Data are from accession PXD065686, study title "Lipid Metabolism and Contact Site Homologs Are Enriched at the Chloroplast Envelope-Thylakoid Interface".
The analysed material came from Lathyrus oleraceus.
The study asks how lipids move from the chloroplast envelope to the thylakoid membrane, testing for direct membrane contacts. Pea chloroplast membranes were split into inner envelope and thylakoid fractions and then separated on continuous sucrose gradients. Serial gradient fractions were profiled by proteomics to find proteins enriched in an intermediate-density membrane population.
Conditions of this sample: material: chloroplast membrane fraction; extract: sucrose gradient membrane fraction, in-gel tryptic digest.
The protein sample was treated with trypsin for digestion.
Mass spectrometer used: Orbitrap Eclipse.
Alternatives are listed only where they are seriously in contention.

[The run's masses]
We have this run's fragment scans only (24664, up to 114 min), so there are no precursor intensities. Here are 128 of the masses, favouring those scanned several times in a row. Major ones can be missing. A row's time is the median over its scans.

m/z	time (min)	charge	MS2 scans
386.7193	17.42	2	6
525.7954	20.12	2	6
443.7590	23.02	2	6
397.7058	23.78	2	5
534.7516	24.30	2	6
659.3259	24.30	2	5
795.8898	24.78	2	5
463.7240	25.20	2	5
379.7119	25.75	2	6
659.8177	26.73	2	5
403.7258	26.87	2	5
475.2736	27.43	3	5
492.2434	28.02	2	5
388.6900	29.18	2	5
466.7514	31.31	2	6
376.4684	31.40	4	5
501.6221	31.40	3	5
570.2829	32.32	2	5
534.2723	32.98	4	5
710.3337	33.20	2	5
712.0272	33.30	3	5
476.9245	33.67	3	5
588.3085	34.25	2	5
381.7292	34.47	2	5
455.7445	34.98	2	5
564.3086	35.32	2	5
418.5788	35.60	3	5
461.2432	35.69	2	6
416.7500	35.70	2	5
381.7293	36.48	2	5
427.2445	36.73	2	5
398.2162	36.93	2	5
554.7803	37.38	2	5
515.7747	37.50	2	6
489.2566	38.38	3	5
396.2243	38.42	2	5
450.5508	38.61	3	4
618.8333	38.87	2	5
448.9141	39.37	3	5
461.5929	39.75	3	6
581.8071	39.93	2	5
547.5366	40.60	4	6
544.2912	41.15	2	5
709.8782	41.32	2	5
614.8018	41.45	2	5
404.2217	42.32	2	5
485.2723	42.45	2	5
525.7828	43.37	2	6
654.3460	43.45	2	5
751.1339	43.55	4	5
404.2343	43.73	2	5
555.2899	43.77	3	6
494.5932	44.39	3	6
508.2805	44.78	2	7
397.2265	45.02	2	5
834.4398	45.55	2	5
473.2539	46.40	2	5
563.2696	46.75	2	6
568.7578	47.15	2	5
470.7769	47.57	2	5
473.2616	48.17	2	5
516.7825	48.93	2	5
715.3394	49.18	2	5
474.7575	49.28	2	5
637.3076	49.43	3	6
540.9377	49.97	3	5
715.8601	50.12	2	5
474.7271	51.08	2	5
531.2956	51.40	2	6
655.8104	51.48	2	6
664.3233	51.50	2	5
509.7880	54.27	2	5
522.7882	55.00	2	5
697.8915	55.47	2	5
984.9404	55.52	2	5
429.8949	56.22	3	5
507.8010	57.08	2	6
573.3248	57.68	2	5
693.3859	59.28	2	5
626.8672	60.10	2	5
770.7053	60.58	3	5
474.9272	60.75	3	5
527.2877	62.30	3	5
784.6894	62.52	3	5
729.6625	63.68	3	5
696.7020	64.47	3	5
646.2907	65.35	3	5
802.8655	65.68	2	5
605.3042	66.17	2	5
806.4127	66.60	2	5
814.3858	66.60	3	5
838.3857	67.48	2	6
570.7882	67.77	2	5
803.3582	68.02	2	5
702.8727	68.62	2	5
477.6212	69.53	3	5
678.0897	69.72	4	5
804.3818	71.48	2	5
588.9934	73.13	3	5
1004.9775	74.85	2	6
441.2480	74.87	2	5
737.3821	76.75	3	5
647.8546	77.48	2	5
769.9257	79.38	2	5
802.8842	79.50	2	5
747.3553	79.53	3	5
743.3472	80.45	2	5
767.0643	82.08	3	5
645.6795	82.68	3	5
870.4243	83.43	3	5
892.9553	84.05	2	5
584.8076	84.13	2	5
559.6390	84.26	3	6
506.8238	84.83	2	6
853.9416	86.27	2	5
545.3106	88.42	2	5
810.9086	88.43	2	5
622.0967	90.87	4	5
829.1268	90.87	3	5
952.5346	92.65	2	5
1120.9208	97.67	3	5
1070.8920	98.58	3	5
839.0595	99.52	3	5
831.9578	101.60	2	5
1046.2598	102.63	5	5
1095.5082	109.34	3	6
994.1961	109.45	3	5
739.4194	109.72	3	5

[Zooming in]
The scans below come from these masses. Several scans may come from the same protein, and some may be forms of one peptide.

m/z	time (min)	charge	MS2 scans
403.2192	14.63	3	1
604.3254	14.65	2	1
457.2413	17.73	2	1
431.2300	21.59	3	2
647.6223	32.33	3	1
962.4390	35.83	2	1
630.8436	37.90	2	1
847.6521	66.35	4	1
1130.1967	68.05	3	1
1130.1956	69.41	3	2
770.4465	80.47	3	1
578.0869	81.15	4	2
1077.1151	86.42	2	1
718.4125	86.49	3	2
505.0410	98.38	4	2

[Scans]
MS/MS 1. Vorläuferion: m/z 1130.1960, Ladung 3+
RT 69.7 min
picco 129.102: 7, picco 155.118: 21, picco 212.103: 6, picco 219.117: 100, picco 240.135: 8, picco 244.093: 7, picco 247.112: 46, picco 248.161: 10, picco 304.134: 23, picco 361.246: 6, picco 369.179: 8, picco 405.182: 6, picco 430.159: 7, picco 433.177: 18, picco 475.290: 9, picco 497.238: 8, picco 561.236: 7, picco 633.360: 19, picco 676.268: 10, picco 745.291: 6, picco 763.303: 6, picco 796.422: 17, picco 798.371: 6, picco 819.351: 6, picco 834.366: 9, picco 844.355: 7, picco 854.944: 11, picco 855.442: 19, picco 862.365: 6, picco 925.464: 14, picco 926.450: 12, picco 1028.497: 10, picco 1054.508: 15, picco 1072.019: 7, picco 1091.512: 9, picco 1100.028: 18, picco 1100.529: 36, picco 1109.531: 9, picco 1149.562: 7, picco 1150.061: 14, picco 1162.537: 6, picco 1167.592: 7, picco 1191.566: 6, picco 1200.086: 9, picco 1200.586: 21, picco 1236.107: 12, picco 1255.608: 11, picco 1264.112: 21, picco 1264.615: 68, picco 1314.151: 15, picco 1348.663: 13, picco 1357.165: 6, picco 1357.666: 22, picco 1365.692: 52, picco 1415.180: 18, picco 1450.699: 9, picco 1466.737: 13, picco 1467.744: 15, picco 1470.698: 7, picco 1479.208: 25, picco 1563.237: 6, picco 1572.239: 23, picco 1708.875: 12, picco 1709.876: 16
Proposed peptides: {"M(ox)VGEGADSVGATVGSGSSN(deam)NKTPTLEEYGTNLTK": "very likely, 85%", "M(ox)VGEGADSVGATVGSGSSNN(deam)KTPTLEEYGTNLTK": "long shot, 10%"}
The doubt is over which residue is modified.
From: a variant or close relative of Chaperone protein ClpC, chloroplastic (P35100)
Peak annotations (best match):
- a2, 219.117
- y12, 1365.692
- b2, 247.112
- y21^2 13C, 1100.529
- b3, 304.134
- y23^2 13C, 1200.586
- y25^2, 1264.112
- y6, 633.360
- y15^2 13C, 855.442
- y21^2, 1100.028
- b4, 433.177
- y7, 796.422
- y15 13C, 1709.876
- y9, 1054.508
- y13 13C, 1467.744
- y22^2 13C, 1150.061
- y8, 925.464
- y13, 1466.737
- y12-NH3, 1348.663
- y15, 1708.875
- y15^2, 854.944
- y25-NH3^2, 1255.608
- y2, 248.161
- b7, 676.268
- a9, 834.366
- y4, 475.290
- y23^2, 1200.086
- y21-NH3^2, 1091.512
- b6-CH4SO, 497.238
- b4-CH4SO, 369.179
- b3-CH4SO, 240.135
- internal GEG, 244.093
- y10, 1167.592
- y1-H2O, 129.102
- y22^2, 1149.562
- b6, 561.236
- b9-H2O, 844.355
- b8-H2O, 745.291
- y3, 361.246
- b9, 862.365
- y32-NH3^2, 1563.237
- b9-CH4SO, 798.371
- y27^2, 1357.165
- a4, 405.182
- y23-NH3^2, 1191.566

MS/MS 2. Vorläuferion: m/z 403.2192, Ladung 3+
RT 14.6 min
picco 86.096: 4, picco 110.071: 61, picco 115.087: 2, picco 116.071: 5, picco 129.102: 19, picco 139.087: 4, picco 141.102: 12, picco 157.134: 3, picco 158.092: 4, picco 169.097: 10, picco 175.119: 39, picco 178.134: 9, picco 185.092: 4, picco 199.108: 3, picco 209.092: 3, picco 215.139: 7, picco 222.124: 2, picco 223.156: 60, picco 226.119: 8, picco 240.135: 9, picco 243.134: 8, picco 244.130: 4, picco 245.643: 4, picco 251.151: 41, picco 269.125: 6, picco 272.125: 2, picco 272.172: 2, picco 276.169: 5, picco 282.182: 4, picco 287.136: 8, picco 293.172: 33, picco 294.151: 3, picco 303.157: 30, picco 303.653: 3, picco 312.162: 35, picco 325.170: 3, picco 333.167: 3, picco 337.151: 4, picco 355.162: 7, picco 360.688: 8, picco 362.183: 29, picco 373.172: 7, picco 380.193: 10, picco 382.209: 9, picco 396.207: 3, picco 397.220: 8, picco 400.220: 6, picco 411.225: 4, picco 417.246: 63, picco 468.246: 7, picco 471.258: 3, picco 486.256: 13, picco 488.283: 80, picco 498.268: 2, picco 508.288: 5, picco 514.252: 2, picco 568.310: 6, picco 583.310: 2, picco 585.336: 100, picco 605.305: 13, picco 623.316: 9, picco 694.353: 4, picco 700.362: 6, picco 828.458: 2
Proposed peptides: {"HIEKDPALER": "near certain, 99%"}
From: a variant or close relative of Chaperone protein ClpC, chloroplastic (P35100)
Peak annotations:
- y5, 585.336
- y4, 488.283
- y3, 417.246
- H immonium, 110.071
- a2, 223.156
- b2, 251.151
- y1, 175.119
- b5^2, 312.162
- y5^2, 293.172
- b5-H2O^2, 303.157
- b3-H2O, 362.183
- b5-H2O, 605.305
- internal IEKD, 486.256
- internal PA-CO, 141.102
- b3, 380.193
- internal PA, 169.097
- b5, 623.316
- b6^2, 360.688
- y2-NH3, 287.136
- internal IE, 243.134
- p-H2O^3, 397.220
- internal IE-CO, 215.139
- internal EKD-H2O, 355.162
- internal EKD, 373.172
- y5-NH3, 568.310
- y3-NH3, 400.220
- y6, 700.362
- b4, 508.288
- internal PAL, 282.182
- b4-H2O^2, 245.643
- internal KD, 244.130
- y1-NH3, 158.092
- L/I immonium, 86.096
- internal PALE, 411.225
- y4-NH3, 471.258
- b7^2, 396.207
- y7, 828.458

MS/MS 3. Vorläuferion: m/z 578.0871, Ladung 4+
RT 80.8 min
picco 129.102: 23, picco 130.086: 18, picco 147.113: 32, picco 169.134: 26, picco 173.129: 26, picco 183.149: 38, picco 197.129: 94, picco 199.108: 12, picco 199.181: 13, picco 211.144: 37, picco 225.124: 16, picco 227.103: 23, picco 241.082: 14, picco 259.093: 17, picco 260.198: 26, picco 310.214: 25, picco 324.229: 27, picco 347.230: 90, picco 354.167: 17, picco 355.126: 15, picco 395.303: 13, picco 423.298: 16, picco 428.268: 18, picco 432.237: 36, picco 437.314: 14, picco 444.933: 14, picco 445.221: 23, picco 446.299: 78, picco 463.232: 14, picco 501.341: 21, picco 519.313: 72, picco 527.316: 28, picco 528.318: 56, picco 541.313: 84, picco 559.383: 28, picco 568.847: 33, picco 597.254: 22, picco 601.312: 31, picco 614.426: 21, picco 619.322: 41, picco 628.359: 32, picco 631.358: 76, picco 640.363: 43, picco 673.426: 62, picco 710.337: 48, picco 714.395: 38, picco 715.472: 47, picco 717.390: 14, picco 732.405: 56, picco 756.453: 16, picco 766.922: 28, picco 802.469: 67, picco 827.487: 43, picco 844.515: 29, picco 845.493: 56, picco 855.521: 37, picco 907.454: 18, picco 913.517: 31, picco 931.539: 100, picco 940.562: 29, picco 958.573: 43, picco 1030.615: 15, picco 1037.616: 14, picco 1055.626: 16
Proposed peptides: {"RFQPVKVPEPTVSETIQILK": "near certain, 99%"}
From: a variant or close relative of Chaperone protein ClpC, chloroplastic (P35100)
Peak annotations:
- b9^2, 541.313
- b11-H2O^2, 631.358
- y6, 715.472
- b11^2, 640.363
- y7-NH3, 827.487
- b7, 855.521
- b3, 432.237
- b5, 628.359
- y1, 147.113
- y7, 844.515
- y2, 260.198
- y1-H2O, 129.102
- y4, 501.341
- y5, 614.426
- y1-NH3, 130.086
- b7^2, 428.268
- b6, 756.453
- y9, 1030.615

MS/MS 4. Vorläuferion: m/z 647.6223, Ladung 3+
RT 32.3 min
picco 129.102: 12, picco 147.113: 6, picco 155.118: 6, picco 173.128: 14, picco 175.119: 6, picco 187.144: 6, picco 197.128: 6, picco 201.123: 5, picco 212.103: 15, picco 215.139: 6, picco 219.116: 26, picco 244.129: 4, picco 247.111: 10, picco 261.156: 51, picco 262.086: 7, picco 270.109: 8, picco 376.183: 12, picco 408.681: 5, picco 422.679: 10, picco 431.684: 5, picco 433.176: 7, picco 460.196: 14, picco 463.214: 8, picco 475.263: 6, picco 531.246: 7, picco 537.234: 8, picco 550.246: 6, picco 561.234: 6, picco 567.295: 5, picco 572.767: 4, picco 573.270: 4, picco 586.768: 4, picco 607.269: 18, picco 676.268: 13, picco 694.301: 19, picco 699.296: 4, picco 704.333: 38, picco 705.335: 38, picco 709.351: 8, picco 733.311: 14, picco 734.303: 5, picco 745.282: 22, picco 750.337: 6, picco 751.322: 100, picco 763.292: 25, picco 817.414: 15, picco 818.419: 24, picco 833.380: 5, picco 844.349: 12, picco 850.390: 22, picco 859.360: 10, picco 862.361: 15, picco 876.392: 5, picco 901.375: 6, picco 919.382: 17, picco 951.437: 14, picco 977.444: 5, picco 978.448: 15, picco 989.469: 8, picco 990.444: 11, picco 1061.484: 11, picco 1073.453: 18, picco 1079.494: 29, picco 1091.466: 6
Compared with scan 1, the neutral mass is about 1447.72 Da lighter. Recurring here: scan 1's b2, b4, b6 and b9. Shifted by that mass: scan 1's y15 to 261.156 (y2 here).
Proposed peptides: {"M(ox)VGEGADSVGATVGSGSSN(deam)NK": "near certain, 98%"}
From: a variant or close relative of Chaperone protein ClpC, chloroplastic (P35100)
Peak annotations:
- y8, 751.322
- y2, 261.156
- y12, 1079.494
- a2, 219.116
- b8, 763.292
- b8-H2O, 745.282
- y9, 850.390
- y7, 694.301
- b12-H2O, 1073.453
- y6, 607.269
- b10, 919.382
- b9, 862.361
- y10, 951.437
- y8-H2O, 733.311
- internal TV-CO, 173.128
- y1-H2O, 129.102
- y3, 376.183
- b9-H2O, 844.349
- y12-H2O, 1061.484
- b2, 247.111
- y4, 463.214
- b4, 433.176
- y12-H2O^2, 531.246
- y5, 550.246
- b6, 561.234
- b10-H2O, 901.375
- b12, 1091.466
- y1, 147.113
- internal TV, 201.123
- y8-NH3, 734.303
- y2-NH3, 244.129
- b8-CH4SO, 699.296

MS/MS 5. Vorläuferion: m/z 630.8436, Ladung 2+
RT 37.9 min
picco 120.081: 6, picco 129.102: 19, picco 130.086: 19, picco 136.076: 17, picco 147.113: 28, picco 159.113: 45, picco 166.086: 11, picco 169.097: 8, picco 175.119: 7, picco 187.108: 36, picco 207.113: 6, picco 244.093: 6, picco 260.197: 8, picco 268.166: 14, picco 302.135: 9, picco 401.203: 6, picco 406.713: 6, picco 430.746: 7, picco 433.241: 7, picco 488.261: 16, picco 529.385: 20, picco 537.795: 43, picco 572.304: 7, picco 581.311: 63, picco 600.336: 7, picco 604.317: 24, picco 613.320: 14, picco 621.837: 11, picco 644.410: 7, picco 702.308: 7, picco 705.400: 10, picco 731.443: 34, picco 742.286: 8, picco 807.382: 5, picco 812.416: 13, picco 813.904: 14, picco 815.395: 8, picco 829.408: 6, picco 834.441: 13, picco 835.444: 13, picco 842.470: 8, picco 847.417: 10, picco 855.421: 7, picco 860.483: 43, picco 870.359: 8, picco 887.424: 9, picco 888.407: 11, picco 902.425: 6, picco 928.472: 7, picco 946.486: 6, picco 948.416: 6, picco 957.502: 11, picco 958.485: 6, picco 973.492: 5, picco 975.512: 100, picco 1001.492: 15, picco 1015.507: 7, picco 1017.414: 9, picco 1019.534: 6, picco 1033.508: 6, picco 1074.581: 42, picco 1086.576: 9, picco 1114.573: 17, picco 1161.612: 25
Proposed peptides: {"VSVDESDRLLK": "very likely, 85%", "VSVDESDRLIK": "long shot, 15%"}
Mass alone cannot separate the I and L versions.
From: a variant or close relative of Chaperone protein ClpC, chloroplastic (P35100)
Peak annotations (best match):
- y8, 975.512
- y10^2, 581.311
- a2, 159.113
- y7, 860.483
- y9^2, 537.795
- y9, 1074.581
- b2, 187.108
- y6, 731.443
- y1, 147.113
- y10, 1161.612
- y4, 529.385
- y1-H2O, 129.102
- y1-NH3, 130.086
- b10, 1114.573
- y8^2, 488.261
- b9, 1001.492
- b3-H2O, 268.166
- p-H2O^2, 621.837
- b8, 888.407
- y8-H2O, 957.502
- internal SVD, 302.135
- a10, 1086.576
- y7-H2O, 842.470
- y2, 260.197
- b2-H2O, 169.097
- y5, 644.410
- y10-H2O^2, 572.304
- y7^2, 430.746
- y8-NH3, 958.485
- b4, 401.203
- a9, 973.492

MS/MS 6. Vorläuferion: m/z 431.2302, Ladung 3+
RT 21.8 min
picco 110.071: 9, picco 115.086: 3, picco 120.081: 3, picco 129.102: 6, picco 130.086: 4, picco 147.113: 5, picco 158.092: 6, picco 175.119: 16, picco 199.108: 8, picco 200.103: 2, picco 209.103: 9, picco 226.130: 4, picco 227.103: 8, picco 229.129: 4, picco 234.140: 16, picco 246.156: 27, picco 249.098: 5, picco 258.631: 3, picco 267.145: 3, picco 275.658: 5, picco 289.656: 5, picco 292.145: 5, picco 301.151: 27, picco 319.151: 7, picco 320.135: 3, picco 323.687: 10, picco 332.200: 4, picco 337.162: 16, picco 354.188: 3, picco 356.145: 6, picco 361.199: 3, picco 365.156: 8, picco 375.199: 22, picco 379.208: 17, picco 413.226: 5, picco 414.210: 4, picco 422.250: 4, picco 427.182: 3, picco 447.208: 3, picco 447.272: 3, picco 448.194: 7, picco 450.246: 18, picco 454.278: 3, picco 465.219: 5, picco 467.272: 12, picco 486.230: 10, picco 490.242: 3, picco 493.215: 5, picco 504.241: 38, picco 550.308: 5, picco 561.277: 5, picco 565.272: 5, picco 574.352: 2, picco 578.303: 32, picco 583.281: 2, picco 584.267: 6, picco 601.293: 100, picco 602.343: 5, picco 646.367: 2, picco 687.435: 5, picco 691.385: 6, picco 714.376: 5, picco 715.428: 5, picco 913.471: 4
Proposed peptides: {"LQHAQLPEEAR": "near certain, 99%"}
From: a variant or close relative of Chaperone protein ClpC, chloroplastic (P35100)
Peak annotations:
- y5, 601.293
- y4, 504.241
- b5, 578.303
- y5^2, 301.151
- y2, 246.156
- y3, 375.199
- b4, 450.246
- b3, 379.208
- internal QHA, 337.162
- y1, 175.119
- y4-H2O, 486.230
- H immonium, 110.071
- internal HA, 209.103
- internal PE, 227.103
- internal PE-CO, 199.108
- y1-NH3, 158.092
- internal PEE, 356.145
- y5-NH3, 584.267
- b6, 691.385
- internal QHAQ, 465.219
- b5^2, 289.656
- y5-H2O^2, 292.145
- y6, 714.376
- b5-NH3, 561.277
- a5, 550.308
- y8, 913.471
- a4, 422.250
- y2-NH3, 229.129
- b3-H2O, 361.199
- internal PEEA, 427.182
- y5-H2O, 583.281
- internal AQ, 200.103

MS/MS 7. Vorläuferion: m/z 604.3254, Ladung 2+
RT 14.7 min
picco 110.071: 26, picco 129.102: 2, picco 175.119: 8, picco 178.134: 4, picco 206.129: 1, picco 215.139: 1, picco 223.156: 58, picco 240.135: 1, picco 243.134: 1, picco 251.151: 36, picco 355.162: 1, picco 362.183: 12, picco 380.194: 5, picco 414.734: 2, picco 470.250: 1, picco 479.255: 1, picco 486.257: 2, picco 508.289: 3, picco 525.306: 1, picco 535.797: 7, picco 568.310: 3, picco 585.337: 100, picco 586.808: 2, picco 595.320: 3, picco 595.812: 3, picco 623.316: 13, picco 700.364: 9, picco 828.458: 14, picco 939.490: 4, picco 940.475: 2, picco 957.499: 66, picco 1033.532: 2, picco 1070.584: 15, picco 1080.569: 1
Same neutral mass as scan 2, at another charge and at about the same time. Shared peaks include scan 2's b2, b3, b4, b5, y1, y5, y6 and y7.
Proposed peptides: {"HIEKDPALER": "near certain, 99%"}
From: a variant or close relative of Chaperone protein ClpC, chloroplastic (P35100)
Peak annotations:
- y5, 585.337
- y8, 957.499
- a2, 223.156
- b2, 251.151
- H immonium, 110.071
- y9, 1070.584
- y7, 828.458
- b5, 623.316
- b3-H2O, 362.183
- y6, 700.364
- y1, 175.119
- y9^2, 535.797
- b3, 380.194
- y8-H2O, 939.490
- p-H2O^2, 595.320
- y5-NH3, 568.310
- b4, 508.289
- p-NH3^2, 595.812
- y7^2, 414.734
- internal IEKD, 486.257
- b9, 1033.532
- y8-NH3, 940.475
- y8^2, 479.255
- internal IE-CO, 215.139
- internal IE, 243.134
- y8-H2O^2, 470.250

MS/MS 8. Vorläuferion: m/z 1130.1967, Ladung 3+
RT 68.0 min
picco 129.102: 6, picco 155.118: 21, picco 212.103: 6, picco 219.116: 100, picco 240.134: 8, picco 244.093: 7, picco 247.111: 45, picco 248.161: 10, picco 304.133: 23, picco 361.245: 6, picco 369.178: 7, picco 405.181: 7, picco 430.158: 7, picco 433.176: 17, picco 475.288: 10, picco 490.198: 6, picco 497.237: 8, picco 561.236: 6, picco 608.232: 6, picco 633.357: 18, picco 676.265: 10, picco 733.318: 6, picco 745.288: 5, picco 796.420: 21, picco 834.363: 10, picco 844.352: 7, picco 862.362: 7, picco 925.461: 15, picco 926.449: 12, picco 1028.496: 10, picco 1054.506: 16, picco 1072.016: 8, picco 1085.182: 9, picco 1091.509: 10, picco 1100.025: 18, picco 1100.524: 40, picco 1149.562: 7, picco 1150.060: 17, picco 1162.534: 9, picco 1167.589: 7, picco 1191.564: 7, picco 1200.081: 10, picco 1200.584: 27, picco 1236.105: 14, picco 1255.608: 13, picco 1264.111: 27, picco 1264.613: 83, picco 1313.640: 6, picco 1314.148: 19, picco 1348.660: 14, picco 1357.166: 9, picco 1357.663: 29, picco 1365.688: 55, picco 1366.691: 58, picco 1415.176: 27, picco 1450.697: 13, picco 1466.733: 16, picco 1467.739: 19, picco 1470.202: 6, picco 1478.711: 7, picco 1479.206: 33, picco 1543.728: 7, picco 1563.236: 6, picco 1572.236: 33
Proposed peptides: {"M(ox)VGEGADSVGATVGSGSSNN(deam)KTPTLEEYGTNLTK": "toss-up, 45%", "M(ox)VGEGADSVGATVGSGSSN(deam)NKTPTLEEYGTNLTK": "toss-up, 45%"}
The doubt is over which residue is modified.
From: a variant or close relative of Chaperone protein ClpC, chloroplastic (P35100)
Peak annotations (best match):
- a2, 219.116
- y12 13C, 1366.691
- y12, 1365.688
- b2, 247.111
- y21^2 13C, 1100.524
- y25^2, 1264.111
- y23^2 13C, 1200.584
- b3, 304.133
- y7, 796.420
- y13 13C, 1467.739
- y6, 633.357
- y21^2, 1100.025
- y22^2 13C, 1150.060
- b4, 433.176
- y13, 1466.733
- y9, 1054.506
- y8, 925.461
- y12-NH3, 1348.660
- y25-NH3^2, 1255.608
- a9, 834.363
- b7, 676.265
- y4, 475.288
- y2, 248.161
- y21-NH3^2, 1091.509
- y23^2, 1200.081
- y27^2, 1357.166
- b6-CH4SO, 497.237
- b3-CH4SO, 240.134
- y30^2, 1478.711
- b9-H2O, 844.352
- b4-CH4SO, 369.178
- internal GEG, 244.093
- a4, 405.181
- y22^2, 1149.562
- y10, 1167.589
- y23-NH3^2, 1191.564
- b9, 862.362
- y1-H2O, 129.102
- y30-NH3^2, 1470.202
- y32-NH3^2, 1563.236
- y26^2, 1313.640
- b6, 561.236
- y3, 361.245
- b5, 490.198
- b8-H2O, 745.288

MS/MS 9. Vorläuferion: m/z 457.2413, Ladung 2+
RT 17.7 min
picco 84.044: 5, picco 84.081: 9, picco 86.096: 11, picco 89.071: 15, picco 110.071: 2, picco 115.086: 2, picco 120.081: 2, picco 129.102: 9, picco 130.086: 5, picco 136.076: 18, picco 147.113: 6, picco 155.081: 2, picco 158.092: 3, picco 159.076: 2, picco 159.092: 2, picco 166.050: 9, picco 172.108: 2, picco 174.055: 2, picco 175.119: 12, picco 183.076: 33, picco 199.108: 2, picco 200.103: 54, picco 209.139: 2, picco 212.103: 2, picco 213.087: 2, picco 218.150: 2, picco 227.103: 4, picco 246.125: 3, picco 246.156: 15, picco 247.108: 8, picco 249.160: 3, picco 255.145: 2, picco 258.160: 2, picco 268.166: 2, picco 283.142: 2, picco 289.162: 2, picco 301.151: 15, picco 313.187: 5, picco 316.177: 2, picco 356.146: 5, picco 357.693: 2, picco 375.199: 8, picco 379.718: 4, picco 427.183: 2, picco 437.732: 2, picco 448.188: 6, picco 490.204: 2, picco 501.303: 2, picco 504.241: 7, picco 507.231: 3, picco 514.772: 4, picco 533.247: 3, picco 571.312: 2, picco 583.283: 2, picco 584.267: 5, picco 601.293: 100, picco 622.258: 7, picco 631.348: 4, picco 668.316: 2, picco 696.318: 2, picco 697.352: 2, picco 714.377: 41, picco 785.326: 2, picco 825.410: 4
Compared with scan 6, the neutral mass is about 378.20 Da lighter. Recurring here: that scan's y1, y2, y3, y4, y5, y5^2 and y6. Shifted by that mass: scan 6's b5 to 200.103 (b2 here), b6 to 313.187 (b3 here).
Proposed peptides: {"AQLPEEAR": "near certain, 99%"}
From: a variant or close relative of Chaperone protein ClpC, chloroplastic (P35100)
Peak annotations:
- y5, 601.293
- b2, 200.103
- y6, 714.377
- b2-NH3, 183.076
- y2, 246.156
- y5^2, 301.151
- y1, 175.119
- L/I immonium, 86.096
- y3, 375.199
- y4, 504.241
- y5-NH3, 584.267
- b3, 313.187
- E-H2O immonium, 84.044
- internal PEE, 356.146
- internal PE, 227.103
- y7-NH3, 825.410
- y1-NH3, 158.092
- internal PE-CO, 199.108
- y6-NH3, 697.352
- a2, 172.108
- internal PEEA, 427.183
- y5-H2O, 583.283
- y6^2, 357.693

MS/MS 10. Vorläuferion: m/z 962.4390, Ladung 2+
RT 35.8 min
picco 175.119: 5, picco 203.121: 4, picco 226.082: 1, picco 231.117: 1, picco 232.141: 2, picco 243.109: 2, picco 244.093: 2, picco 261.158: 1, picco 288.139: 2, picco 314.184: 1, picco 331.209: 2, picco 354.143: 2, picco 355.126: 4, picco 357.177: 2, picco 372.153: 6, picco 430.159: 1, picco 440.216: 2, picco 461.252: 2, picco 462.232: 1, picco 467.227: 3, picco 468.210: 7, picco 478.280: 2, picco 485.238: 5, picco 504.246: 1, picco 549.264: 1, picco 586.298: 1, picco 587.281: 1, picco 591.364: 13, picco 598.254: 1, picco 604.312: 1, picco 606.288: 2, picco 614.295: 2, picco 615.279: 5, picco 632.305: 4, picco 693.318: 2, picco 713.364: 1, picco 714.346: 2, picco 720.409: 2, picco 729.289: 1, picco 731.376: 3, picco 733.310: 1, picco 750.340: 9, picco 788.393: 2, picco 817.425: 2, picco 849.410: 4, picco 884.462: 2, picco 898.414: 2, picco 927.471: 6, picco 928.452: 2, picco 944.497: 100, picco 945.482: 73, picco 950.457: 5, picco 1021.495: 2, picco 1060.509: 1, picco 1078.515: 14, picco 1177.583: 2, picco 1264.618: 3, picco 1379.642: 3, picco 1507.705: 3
Proposed peptides: {"MVGEGADSVGATVGSGSSNNK": "near certain, 99%"}
From: a variant or close relative of Chaperone protein ClpC, chloroplastic (P35100)
Peak annotations:
- y12, 1078.515
- y8, 750.340
- y10, 950.457
- a2, 203.121
- y9, 849.410
- y14, 1264.618
- y15, 1379.642
- y17, 1507.705
- y13, 1177.583
- y11, 1021.495
- y6, 606.288
- y7, 693.318
- b3, 288.139
- b2, 231.117
- y2, 261.158
- b8-H2O, 729.289
- y4, 462.232
- y12-H2O, 1060.509
- y8-NH3, 733.310
- y5, 549.264

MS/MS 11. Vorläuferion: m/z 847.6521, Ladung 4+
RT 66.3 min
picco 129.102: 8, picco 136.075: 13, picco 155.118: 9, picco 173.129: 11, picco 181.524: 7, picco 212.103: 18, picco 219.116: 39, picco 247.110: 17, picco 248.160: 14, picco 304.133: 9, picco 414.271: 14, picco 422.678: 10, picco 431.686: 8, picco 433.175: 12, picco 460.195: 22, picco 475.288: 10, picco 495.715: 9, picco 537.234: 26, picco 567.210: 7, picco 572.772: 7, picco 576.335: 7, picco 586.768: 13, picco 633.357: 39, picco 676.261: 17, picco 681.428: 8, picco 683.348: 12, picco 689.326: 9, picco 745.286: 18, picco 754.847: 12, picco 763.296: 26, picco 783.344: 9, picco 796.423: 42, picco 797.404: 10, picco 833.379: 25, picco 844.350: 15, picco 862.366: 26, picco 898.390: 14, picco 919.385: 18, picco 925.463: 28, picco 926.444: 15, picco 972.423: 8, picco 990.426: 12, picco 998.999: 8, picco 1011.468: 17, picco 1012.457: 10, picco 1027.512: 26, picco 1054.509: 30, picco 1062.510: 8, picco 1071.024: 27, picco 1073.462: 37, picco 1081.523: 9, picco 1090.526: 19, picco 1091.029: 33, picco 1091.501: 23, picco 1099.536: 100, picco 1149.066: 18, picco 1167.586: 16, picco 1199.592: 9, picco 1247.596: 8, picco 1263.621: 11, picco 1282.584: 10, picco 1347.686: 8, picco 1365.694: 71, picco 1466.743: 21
Relative to scan 1, this peptide measures about 0.99 Da lighter. Shared peaks include scan 1's y4, y6, y7, y8, y9, y10, y12 and y13. Shifted by that mass, divided by the ion's charge: scan 1's y21^2 to 1099.536, y22^2 to 1149.066, y23^2 to 1199.592, y25^2 to 1263.621.
Proposed peptides: {"M(ox)VGEGADSVGATVGSGSSNNKTPTLEEYGTNLTK": "near certain, 99%"}
From: a variant or close relative of Chaperone protein ClpC, chloroplastic (P35100)
Peak annotations:
- y21^2, 1099.536
- y12, 1365.694
- y7, 796.423
- a2, 219.116
- y6, 633.357
- b12-H2O, 1073.462
- y21-NH3^2, 1091.029
- y9, 1054.509
- y8, 925.463
- y20^2, 1071.024
- b9, 862.366
- b8, 763.296
- y19^2, 1027.512
- y13, 1466.743
- y21-H2O^2, 1090.526
- b10, 919.385
- b8-H2O, 745.286
- y22^2, 1149.066
- b2, 247.110
- b7, 676.261
- y10, 1167.586
- b9-H2O, 844.350
- y2, 248.160
- Y immonium, 136.075
- y12^2, 683.348
- b11, 990.426
- b4, 433.175
- y25^2, 1263.621
- y4, 475.288
- b3, 304.133
- y23^2, 1199.592
- y12-H2O, 1347.686
- y20-NH3^2, 1062.510
- y1-H2O, 129.102
- y18^2, 998.999
- y5, 576.335

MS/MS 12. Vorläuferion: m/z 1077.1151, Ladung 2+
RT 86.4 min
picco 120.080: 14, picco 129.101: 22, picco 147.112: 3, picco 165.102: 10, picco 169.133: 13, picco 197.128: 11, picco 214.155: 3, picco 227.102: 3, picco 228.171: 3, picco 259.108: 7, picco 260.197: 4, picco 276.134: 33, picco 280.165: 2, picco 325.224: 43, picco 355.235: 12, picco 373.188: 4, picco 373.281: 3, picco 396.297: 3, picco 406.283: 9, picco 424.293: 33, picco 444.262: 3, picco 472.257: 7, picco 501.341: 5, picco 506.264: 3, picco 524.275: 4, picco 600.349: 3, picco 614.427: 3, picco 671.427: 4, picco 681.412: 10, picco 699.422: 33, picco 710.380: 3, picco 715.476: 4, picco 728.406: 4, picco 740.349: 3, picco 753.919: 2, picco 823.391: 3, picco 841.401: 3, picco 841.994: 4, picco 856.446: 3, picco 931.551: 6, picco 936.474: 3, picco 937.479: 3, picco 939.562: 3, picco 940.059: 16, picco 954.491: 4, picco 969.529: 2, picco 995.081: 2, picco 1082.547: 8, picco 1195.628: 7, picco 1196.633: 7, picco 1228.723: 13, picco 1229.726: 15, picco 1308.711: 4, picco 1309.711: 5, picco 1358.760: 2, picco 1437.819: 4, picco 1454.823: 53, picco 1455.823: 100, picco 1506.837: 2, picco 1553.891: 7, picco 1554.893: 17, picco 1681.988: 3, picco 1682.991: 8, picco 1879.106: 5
Against scan 3, the neutral mass is about 156.10 Da lighter. Shared peaks include scan 3's y1, y2, y4, y5 and y6. Shifted by that mass: that scan's b3 to 276.134 (b2 here), b5 to 472.257 (b4 here), b6 to 600.349 (b5 here), b7 to 699.422 (b6 here).
Proposed peptides: {"FQPVKVPEPTVSETIQILK": "near certain, 99%"}
From: a variant or close relative of Chaperone protein ClpC, chloroplastic (P35100)
Peak annotations:
- y13, 1454.823
- internal PVK, 325.224
- b6, 699.422
- internal PVKV, 424.293
- b2, 276.134
- y1-H2O, 129.101
- y11 13C, 1229.726
- F immonium, 120.080
- y11, 1228.723
- internal IQI, 355.235
- b6-H2O, 681.412
- b4, 472.257
- y14, 1553.891
- b2-NH3, 259.108
- y8, 931.551
- b12, 1309.711
- y4, 501.341
- y6, 715.476
- b3, 373.188
- a6, 671.427
- internal PEPTV, 524.275
- y2, 260.197
- y5, 614.427
- y17^2, 939.562
- y3, 373.281
- a4, 444.262
- b5, 600.349
- y15, 1681.988
- y1, 147.112
- y18-NH3^2, 995.081

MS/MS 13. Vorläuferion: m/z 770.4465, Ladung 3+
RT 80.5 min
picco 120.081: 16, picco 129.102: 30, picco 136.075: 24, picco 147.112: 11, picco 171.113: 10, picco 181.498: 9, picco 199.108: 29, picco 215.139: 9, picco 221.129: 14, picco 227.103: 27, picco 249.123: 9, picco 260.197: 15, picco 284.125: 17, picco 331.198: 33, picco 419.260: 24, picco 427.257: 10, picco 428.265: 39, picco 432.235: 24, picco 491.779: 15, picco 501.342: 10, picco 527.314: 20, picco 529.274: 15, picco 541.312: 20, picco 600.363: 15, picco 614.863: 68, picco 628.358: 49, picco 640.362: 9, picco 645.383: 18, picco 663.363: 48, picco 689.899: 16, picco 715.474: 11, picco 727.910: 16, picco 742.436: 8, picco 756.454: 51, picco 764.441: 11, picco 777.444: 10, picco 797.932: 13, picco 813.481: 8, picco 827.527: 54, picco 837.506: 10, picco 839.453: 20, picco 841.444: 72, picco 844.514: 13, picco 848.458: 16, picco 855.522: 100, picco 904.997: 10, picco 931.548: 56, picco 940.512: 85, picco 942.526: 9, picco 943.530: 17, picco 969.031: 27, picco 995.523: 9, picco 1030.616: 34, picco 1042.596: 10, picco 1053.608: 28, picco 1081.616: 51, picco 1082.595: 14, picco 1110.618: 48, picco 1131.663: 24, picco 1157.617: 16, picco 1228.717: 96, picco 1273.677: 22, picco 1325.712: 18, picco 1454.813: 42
Same neutral mass as scan 3, in a different charge state and at about the same time. Recurring here: scan 3's b9^2, b11^2, y1, y2, y4, y6, y7 and y9.
Proposed peptides: {"RFQPVKVPEPTVSETIQILK": "near certain, 99%"}
From: a variant or close relative of Chaperone protein ClpC, chloroplastic (P35100)
Peak annotations:
- b7, 855.522
- y11, 1228.717
- y11^2, 614.863
- y8, 931.548
- a7, 827.527
- b6, 756.454
- b9, 1081.616
- b5, 628.358
- y13, 1454.813
- b7^2, 428.265
- y9, 1030.616
- y1-H2O, 129.102
- internal PT, 199.108
- b17^2, 969.031
- internal PE, 227.103
- y10, 1131.663
- b3, 432.235
- b7-H2O^2, 419.260
- b9^2, 541.312
- b15-H2O^2, 839.453
- b12^2, 689.899
- b15^2, 848.458
- F immonium, 120.081
- y13^2, 727.910
- a5, 600.363
- y2, 260.197
- b14^2, 797.932
- y7, 844.514
- y1, 147.112
- y6, 715.474
- p-H2O^3, 764.441
- b7-H2O, 837.506
- internal PT-CO, 171.113
- y14^2, 777.444
- y4, 501.342
- b16^2, 904.997
- b11^2, 640.362
- internal TI, 215.139

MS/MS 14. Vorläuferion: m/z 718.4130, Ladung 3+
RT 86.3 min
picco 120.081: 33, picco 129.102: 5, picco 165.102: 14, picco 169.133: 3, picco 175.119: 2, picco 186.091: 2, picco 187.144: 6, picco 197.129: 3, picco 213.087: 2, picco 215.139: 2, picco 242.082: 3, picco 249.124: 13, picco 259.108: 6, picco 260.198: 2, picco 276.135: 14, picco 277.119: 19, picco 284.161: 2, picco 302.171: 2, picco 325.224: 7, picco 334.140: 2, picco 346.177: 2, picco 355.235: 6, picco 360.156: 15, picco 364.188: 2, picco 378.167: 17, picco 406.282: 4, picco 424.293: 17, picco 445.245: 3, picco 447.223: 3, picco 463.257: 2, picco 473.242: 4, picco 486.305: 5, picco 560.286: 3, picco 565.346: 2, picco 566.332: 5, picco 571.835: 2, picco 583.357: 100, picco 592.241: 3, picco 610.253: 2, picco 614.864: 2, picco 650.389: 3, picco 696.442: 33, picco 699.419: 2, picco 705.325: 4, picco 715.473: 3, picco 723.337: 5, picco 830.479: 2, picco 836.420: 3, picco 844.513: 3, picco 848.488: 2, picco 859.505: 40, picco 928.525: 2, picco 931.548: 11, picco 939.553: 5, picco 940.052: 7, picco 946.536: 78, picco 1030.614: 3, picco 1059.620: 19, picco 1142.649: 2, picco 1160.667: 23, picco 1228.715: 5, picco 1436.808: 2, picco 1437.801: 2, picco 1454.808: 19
Same neutral mass as scan 12, in a different charge state and at about the same time. The peaks in common include that scan's b2, b6, y2, y6, y8, y11, y13 and y17^2.
Proposed peptides: {"FQPVKVPEPTVSETIQILK": "near certain, 99%"}
From: a variant or close relative of Chaperone protein ClpC, chloroplastic (P35100)
Peak annotations:
- F immonium, 120.081
- y13, 1454.808
- internal PVKV, 424.293
- b2, 276.135
- y8, 931.548
- internal PVK, 325.224
- y17^2 13C, 940.052
- b2-NH3, 259.108
- internal IQI, 355.235
- y3^2, 187.144
- y17^2, 939.553
- y11, 1228.715
- y10^2, 566.332
- y1-H2O, 129.102
- y7, 844.513
- y9, 1030.614
- y6, 715.473
- internal PVKVPE, 650.389
- b6, 699.419
- y11^2, 614.864
- b8^2, 463.257
- y13-H2O 13C, 1437.801
- y13-H2O, 1436.808
- y2, 260.198
Likely also present: FETLSYLPPLTR (2+, m/z 718.89): y1 175.119, b2 277.119, b3 378.167, y4 486.305, y5 583.357, y6 696.442, y7 859.505, y8 946.536, y9 1059.620, y10 1160.667

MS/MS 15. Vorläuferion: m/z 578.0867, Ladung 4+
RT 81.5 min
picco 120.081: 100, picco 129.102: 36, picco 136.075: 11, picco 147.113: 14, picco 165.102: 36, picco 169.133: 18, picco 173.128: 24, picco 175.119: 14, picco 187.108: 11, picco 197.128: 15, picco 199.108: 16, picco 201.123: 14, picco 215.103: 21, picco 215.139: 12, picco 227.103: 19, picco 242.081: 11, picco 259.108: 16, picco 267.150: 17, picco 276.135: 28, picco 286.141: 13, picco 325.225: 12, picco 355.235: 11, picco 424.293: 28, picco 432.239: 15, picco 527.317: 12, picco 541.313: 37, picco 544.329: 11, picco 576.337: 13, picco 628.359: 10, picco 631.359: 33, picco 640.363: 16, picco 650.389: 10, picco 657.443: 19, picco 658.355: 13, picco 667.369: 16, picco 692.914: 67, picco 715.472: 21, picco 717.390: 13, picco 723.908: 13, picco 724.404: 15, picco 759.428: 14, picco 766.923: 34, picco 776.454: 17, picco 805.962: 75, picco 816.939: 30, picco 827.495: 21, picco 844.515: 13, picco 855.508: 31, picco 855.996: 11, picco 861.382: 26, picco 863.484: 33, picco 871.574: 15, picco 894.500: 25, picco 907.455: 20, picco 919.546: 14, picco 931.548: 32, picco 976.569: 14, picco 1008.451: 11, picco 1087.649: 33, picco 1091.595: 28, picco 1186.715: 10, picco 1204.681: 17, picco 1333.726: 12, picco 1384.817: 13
The same neutral mass and time as scan 3, whose b3, b5, b7, b9^2, b11^2, y6 and y7 are here too. So it is probably the same peptide, although on its own this scan gives no match.
Proposed peptides: unknown
A peptide near this m/z would explain some peaks: VDAIELDLSSLDSVKK (3+, m/z 577.98): y1 147.113, b2 215.103, b3 286.141, y5 576.337, y7 776.454, y8 863.484, y9 976.569, y10 1091.595, y11 1204.681, y12 1333.726

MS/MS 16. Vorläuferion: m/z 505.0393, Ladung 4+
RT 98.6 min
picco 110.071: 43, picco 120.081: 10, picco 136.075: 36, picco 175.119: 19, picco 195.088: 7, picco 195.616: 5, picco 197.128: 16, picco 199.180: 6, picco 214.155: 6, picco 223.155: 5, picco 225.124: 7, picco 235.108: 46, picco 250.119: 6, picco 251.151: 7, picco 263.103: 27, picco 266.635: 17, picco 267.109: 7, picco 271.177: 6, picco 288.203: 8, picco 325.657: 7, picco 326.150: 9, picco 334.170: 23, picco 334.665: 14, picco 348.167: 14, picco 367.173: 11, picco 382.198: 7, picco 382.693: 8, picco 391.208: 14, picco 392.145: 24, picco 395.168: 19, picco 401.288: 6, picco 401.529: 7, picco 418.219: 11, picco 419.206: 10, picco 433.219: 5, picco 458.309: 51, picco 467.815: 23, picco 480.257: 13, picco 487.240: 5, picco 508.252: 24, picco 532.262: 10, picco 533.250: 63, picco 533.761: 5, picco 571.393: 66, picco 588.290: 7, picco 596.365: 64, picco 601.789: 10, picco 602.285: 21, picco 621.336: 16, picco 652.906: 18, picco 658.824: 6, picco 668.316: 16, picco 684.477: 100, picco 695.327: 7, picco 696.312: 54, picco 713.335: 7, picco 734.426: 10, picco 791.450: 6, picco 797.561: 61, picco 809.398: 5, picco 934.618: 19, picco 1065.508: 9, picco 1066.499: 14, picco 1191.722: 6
Proposed peptides: {"QLGHNYIGAEHLLLGLLR": "near certain, 99%"}
From: a variant or close relative of Chaperone protein ClpC, chloroplastic (P35100)
Peak annotations:
- y6, 684.477
- y5, 571.393
- y11^2, 596.365
- b5-NH3, 533.250
- y7, 797.561
- b6-NH3, 696.312
- y4, 458.309
- H immonium, 110.071
- Y immonium, 136.075
- y8^2, 467.815
- b11-NH3^2, 602.285
- internal GAEH, 395.168
- y1, 175.119
- y8, 934.618
- y12^2, 652.906
- b5-H2O^2, 266.635
- b10-NH3, 1066.499
- b6-H2O^2, 348.167
- b4-H2O, 418.219
- b5-H2O, 532.262
- b4-NH3, 419.206
- b11-H2O^2, 601.789
- b10-H2O, 1065.508
- y2, 288.203
- internal EH, 267.109
- b6-H2O, 695.327
- b6, 713.335
- internal HL, 251.151
- b2-NH3, 225.124
- internal GH, 195.088
- a2, 214.155
- a3, 271.177
- y3, 401.288
- y11, 1191.722
- b12-NH3^2, 658.824
- b7-NH3, 809.398
- b8-H2O^2, 433.219
- internal HL-CO, 223.155

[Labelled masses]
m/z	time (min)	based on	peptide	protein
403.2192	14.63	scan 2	HIEKDPALER	a variant or close relative of Chaperone protein ClpC, chloroplastic (P35100)
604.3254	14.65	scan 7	HIEKDPALER	a variant or close relative of Chaperone protein ClpC, chloroplastic (P35100)
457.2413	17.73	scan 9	AQLPEEAR	a variant or close relative of Chaperone protein ClpC, chloroplastic (P35100)
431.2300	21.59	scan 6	LQHAQLPEEAR	a variant or close relative of Chaperone protein ClpC, chloroplastic (P35100)
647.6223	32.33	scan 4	M(ox)VGEGADSVGATVGSGSSN(deam)NK	a variant or close relative of Chaperone protein ClpC, chloroplastic (P35100)
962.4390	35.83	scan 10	MVGEGADSVGATVGSGSSNNK	a variant or close relative of Chaperone protein ClpC, chloroplastic (P35100)
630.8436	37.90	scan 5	VSVDESDRLLK	a variant or close relative of Chaperone protein ClpC, chloroplastic (P35100)
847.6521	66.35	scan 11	M(ox)VGEGADSVGATVGSGSSNNKTPTLEEYGTNLTK	a variant or close relative of Chaperone protein ClpC, chloroplastic (P35100)
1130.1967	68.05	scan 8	M(ox)VGEGADSVGATVGSGSSNN(deam)KTPTLEEYGTNLTK (site uncertain)	a variant or close relative of Chaperone protein ClpC, chloroplastic (P35100)
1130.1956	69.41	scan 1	M(ox)VGEGADSVGATVGSGSSN(deam)NKTPTLEEYGTNLTK (site uncertain)	a variant or close relative of Chaperone protein ClpC, chloroplastic (P35100)
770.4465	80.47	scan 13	RFQPVKVPEPTVSETIQILK	a variant or close relative of Chaperone protein ClpC, chloroplastic (P35100)
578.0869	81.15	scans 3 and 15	RFQPVKVPEPTVSETIQILK	a variant or close relative of Chaperone protein ClpC, chloroplastic (P35100)
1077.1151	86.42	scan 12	FQPVKVPEPTVSETIQILK	a variant or close relative of Chaperone protein ClpC, chloroplastic (P35100)
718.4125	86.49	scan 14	FQPVKVPEPTVSETIQILK	a variant or close relative of Chaperone protein ClpC, chloroplastic (P35100)
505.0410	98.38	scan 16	QLGHNYIGAEHLLLGLLR	a variant or close relative of Chaperone protein ClpC, chloroplastic (P35100)

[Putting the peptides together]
- Scans 1, 2, 3, 4, 5, 6, 7, 8, 9, 10, 11, 12, 13, 14 and 16: 9 peptides of Chaperone protein ClpC, chloroplastic (P35100) or of its close relatives.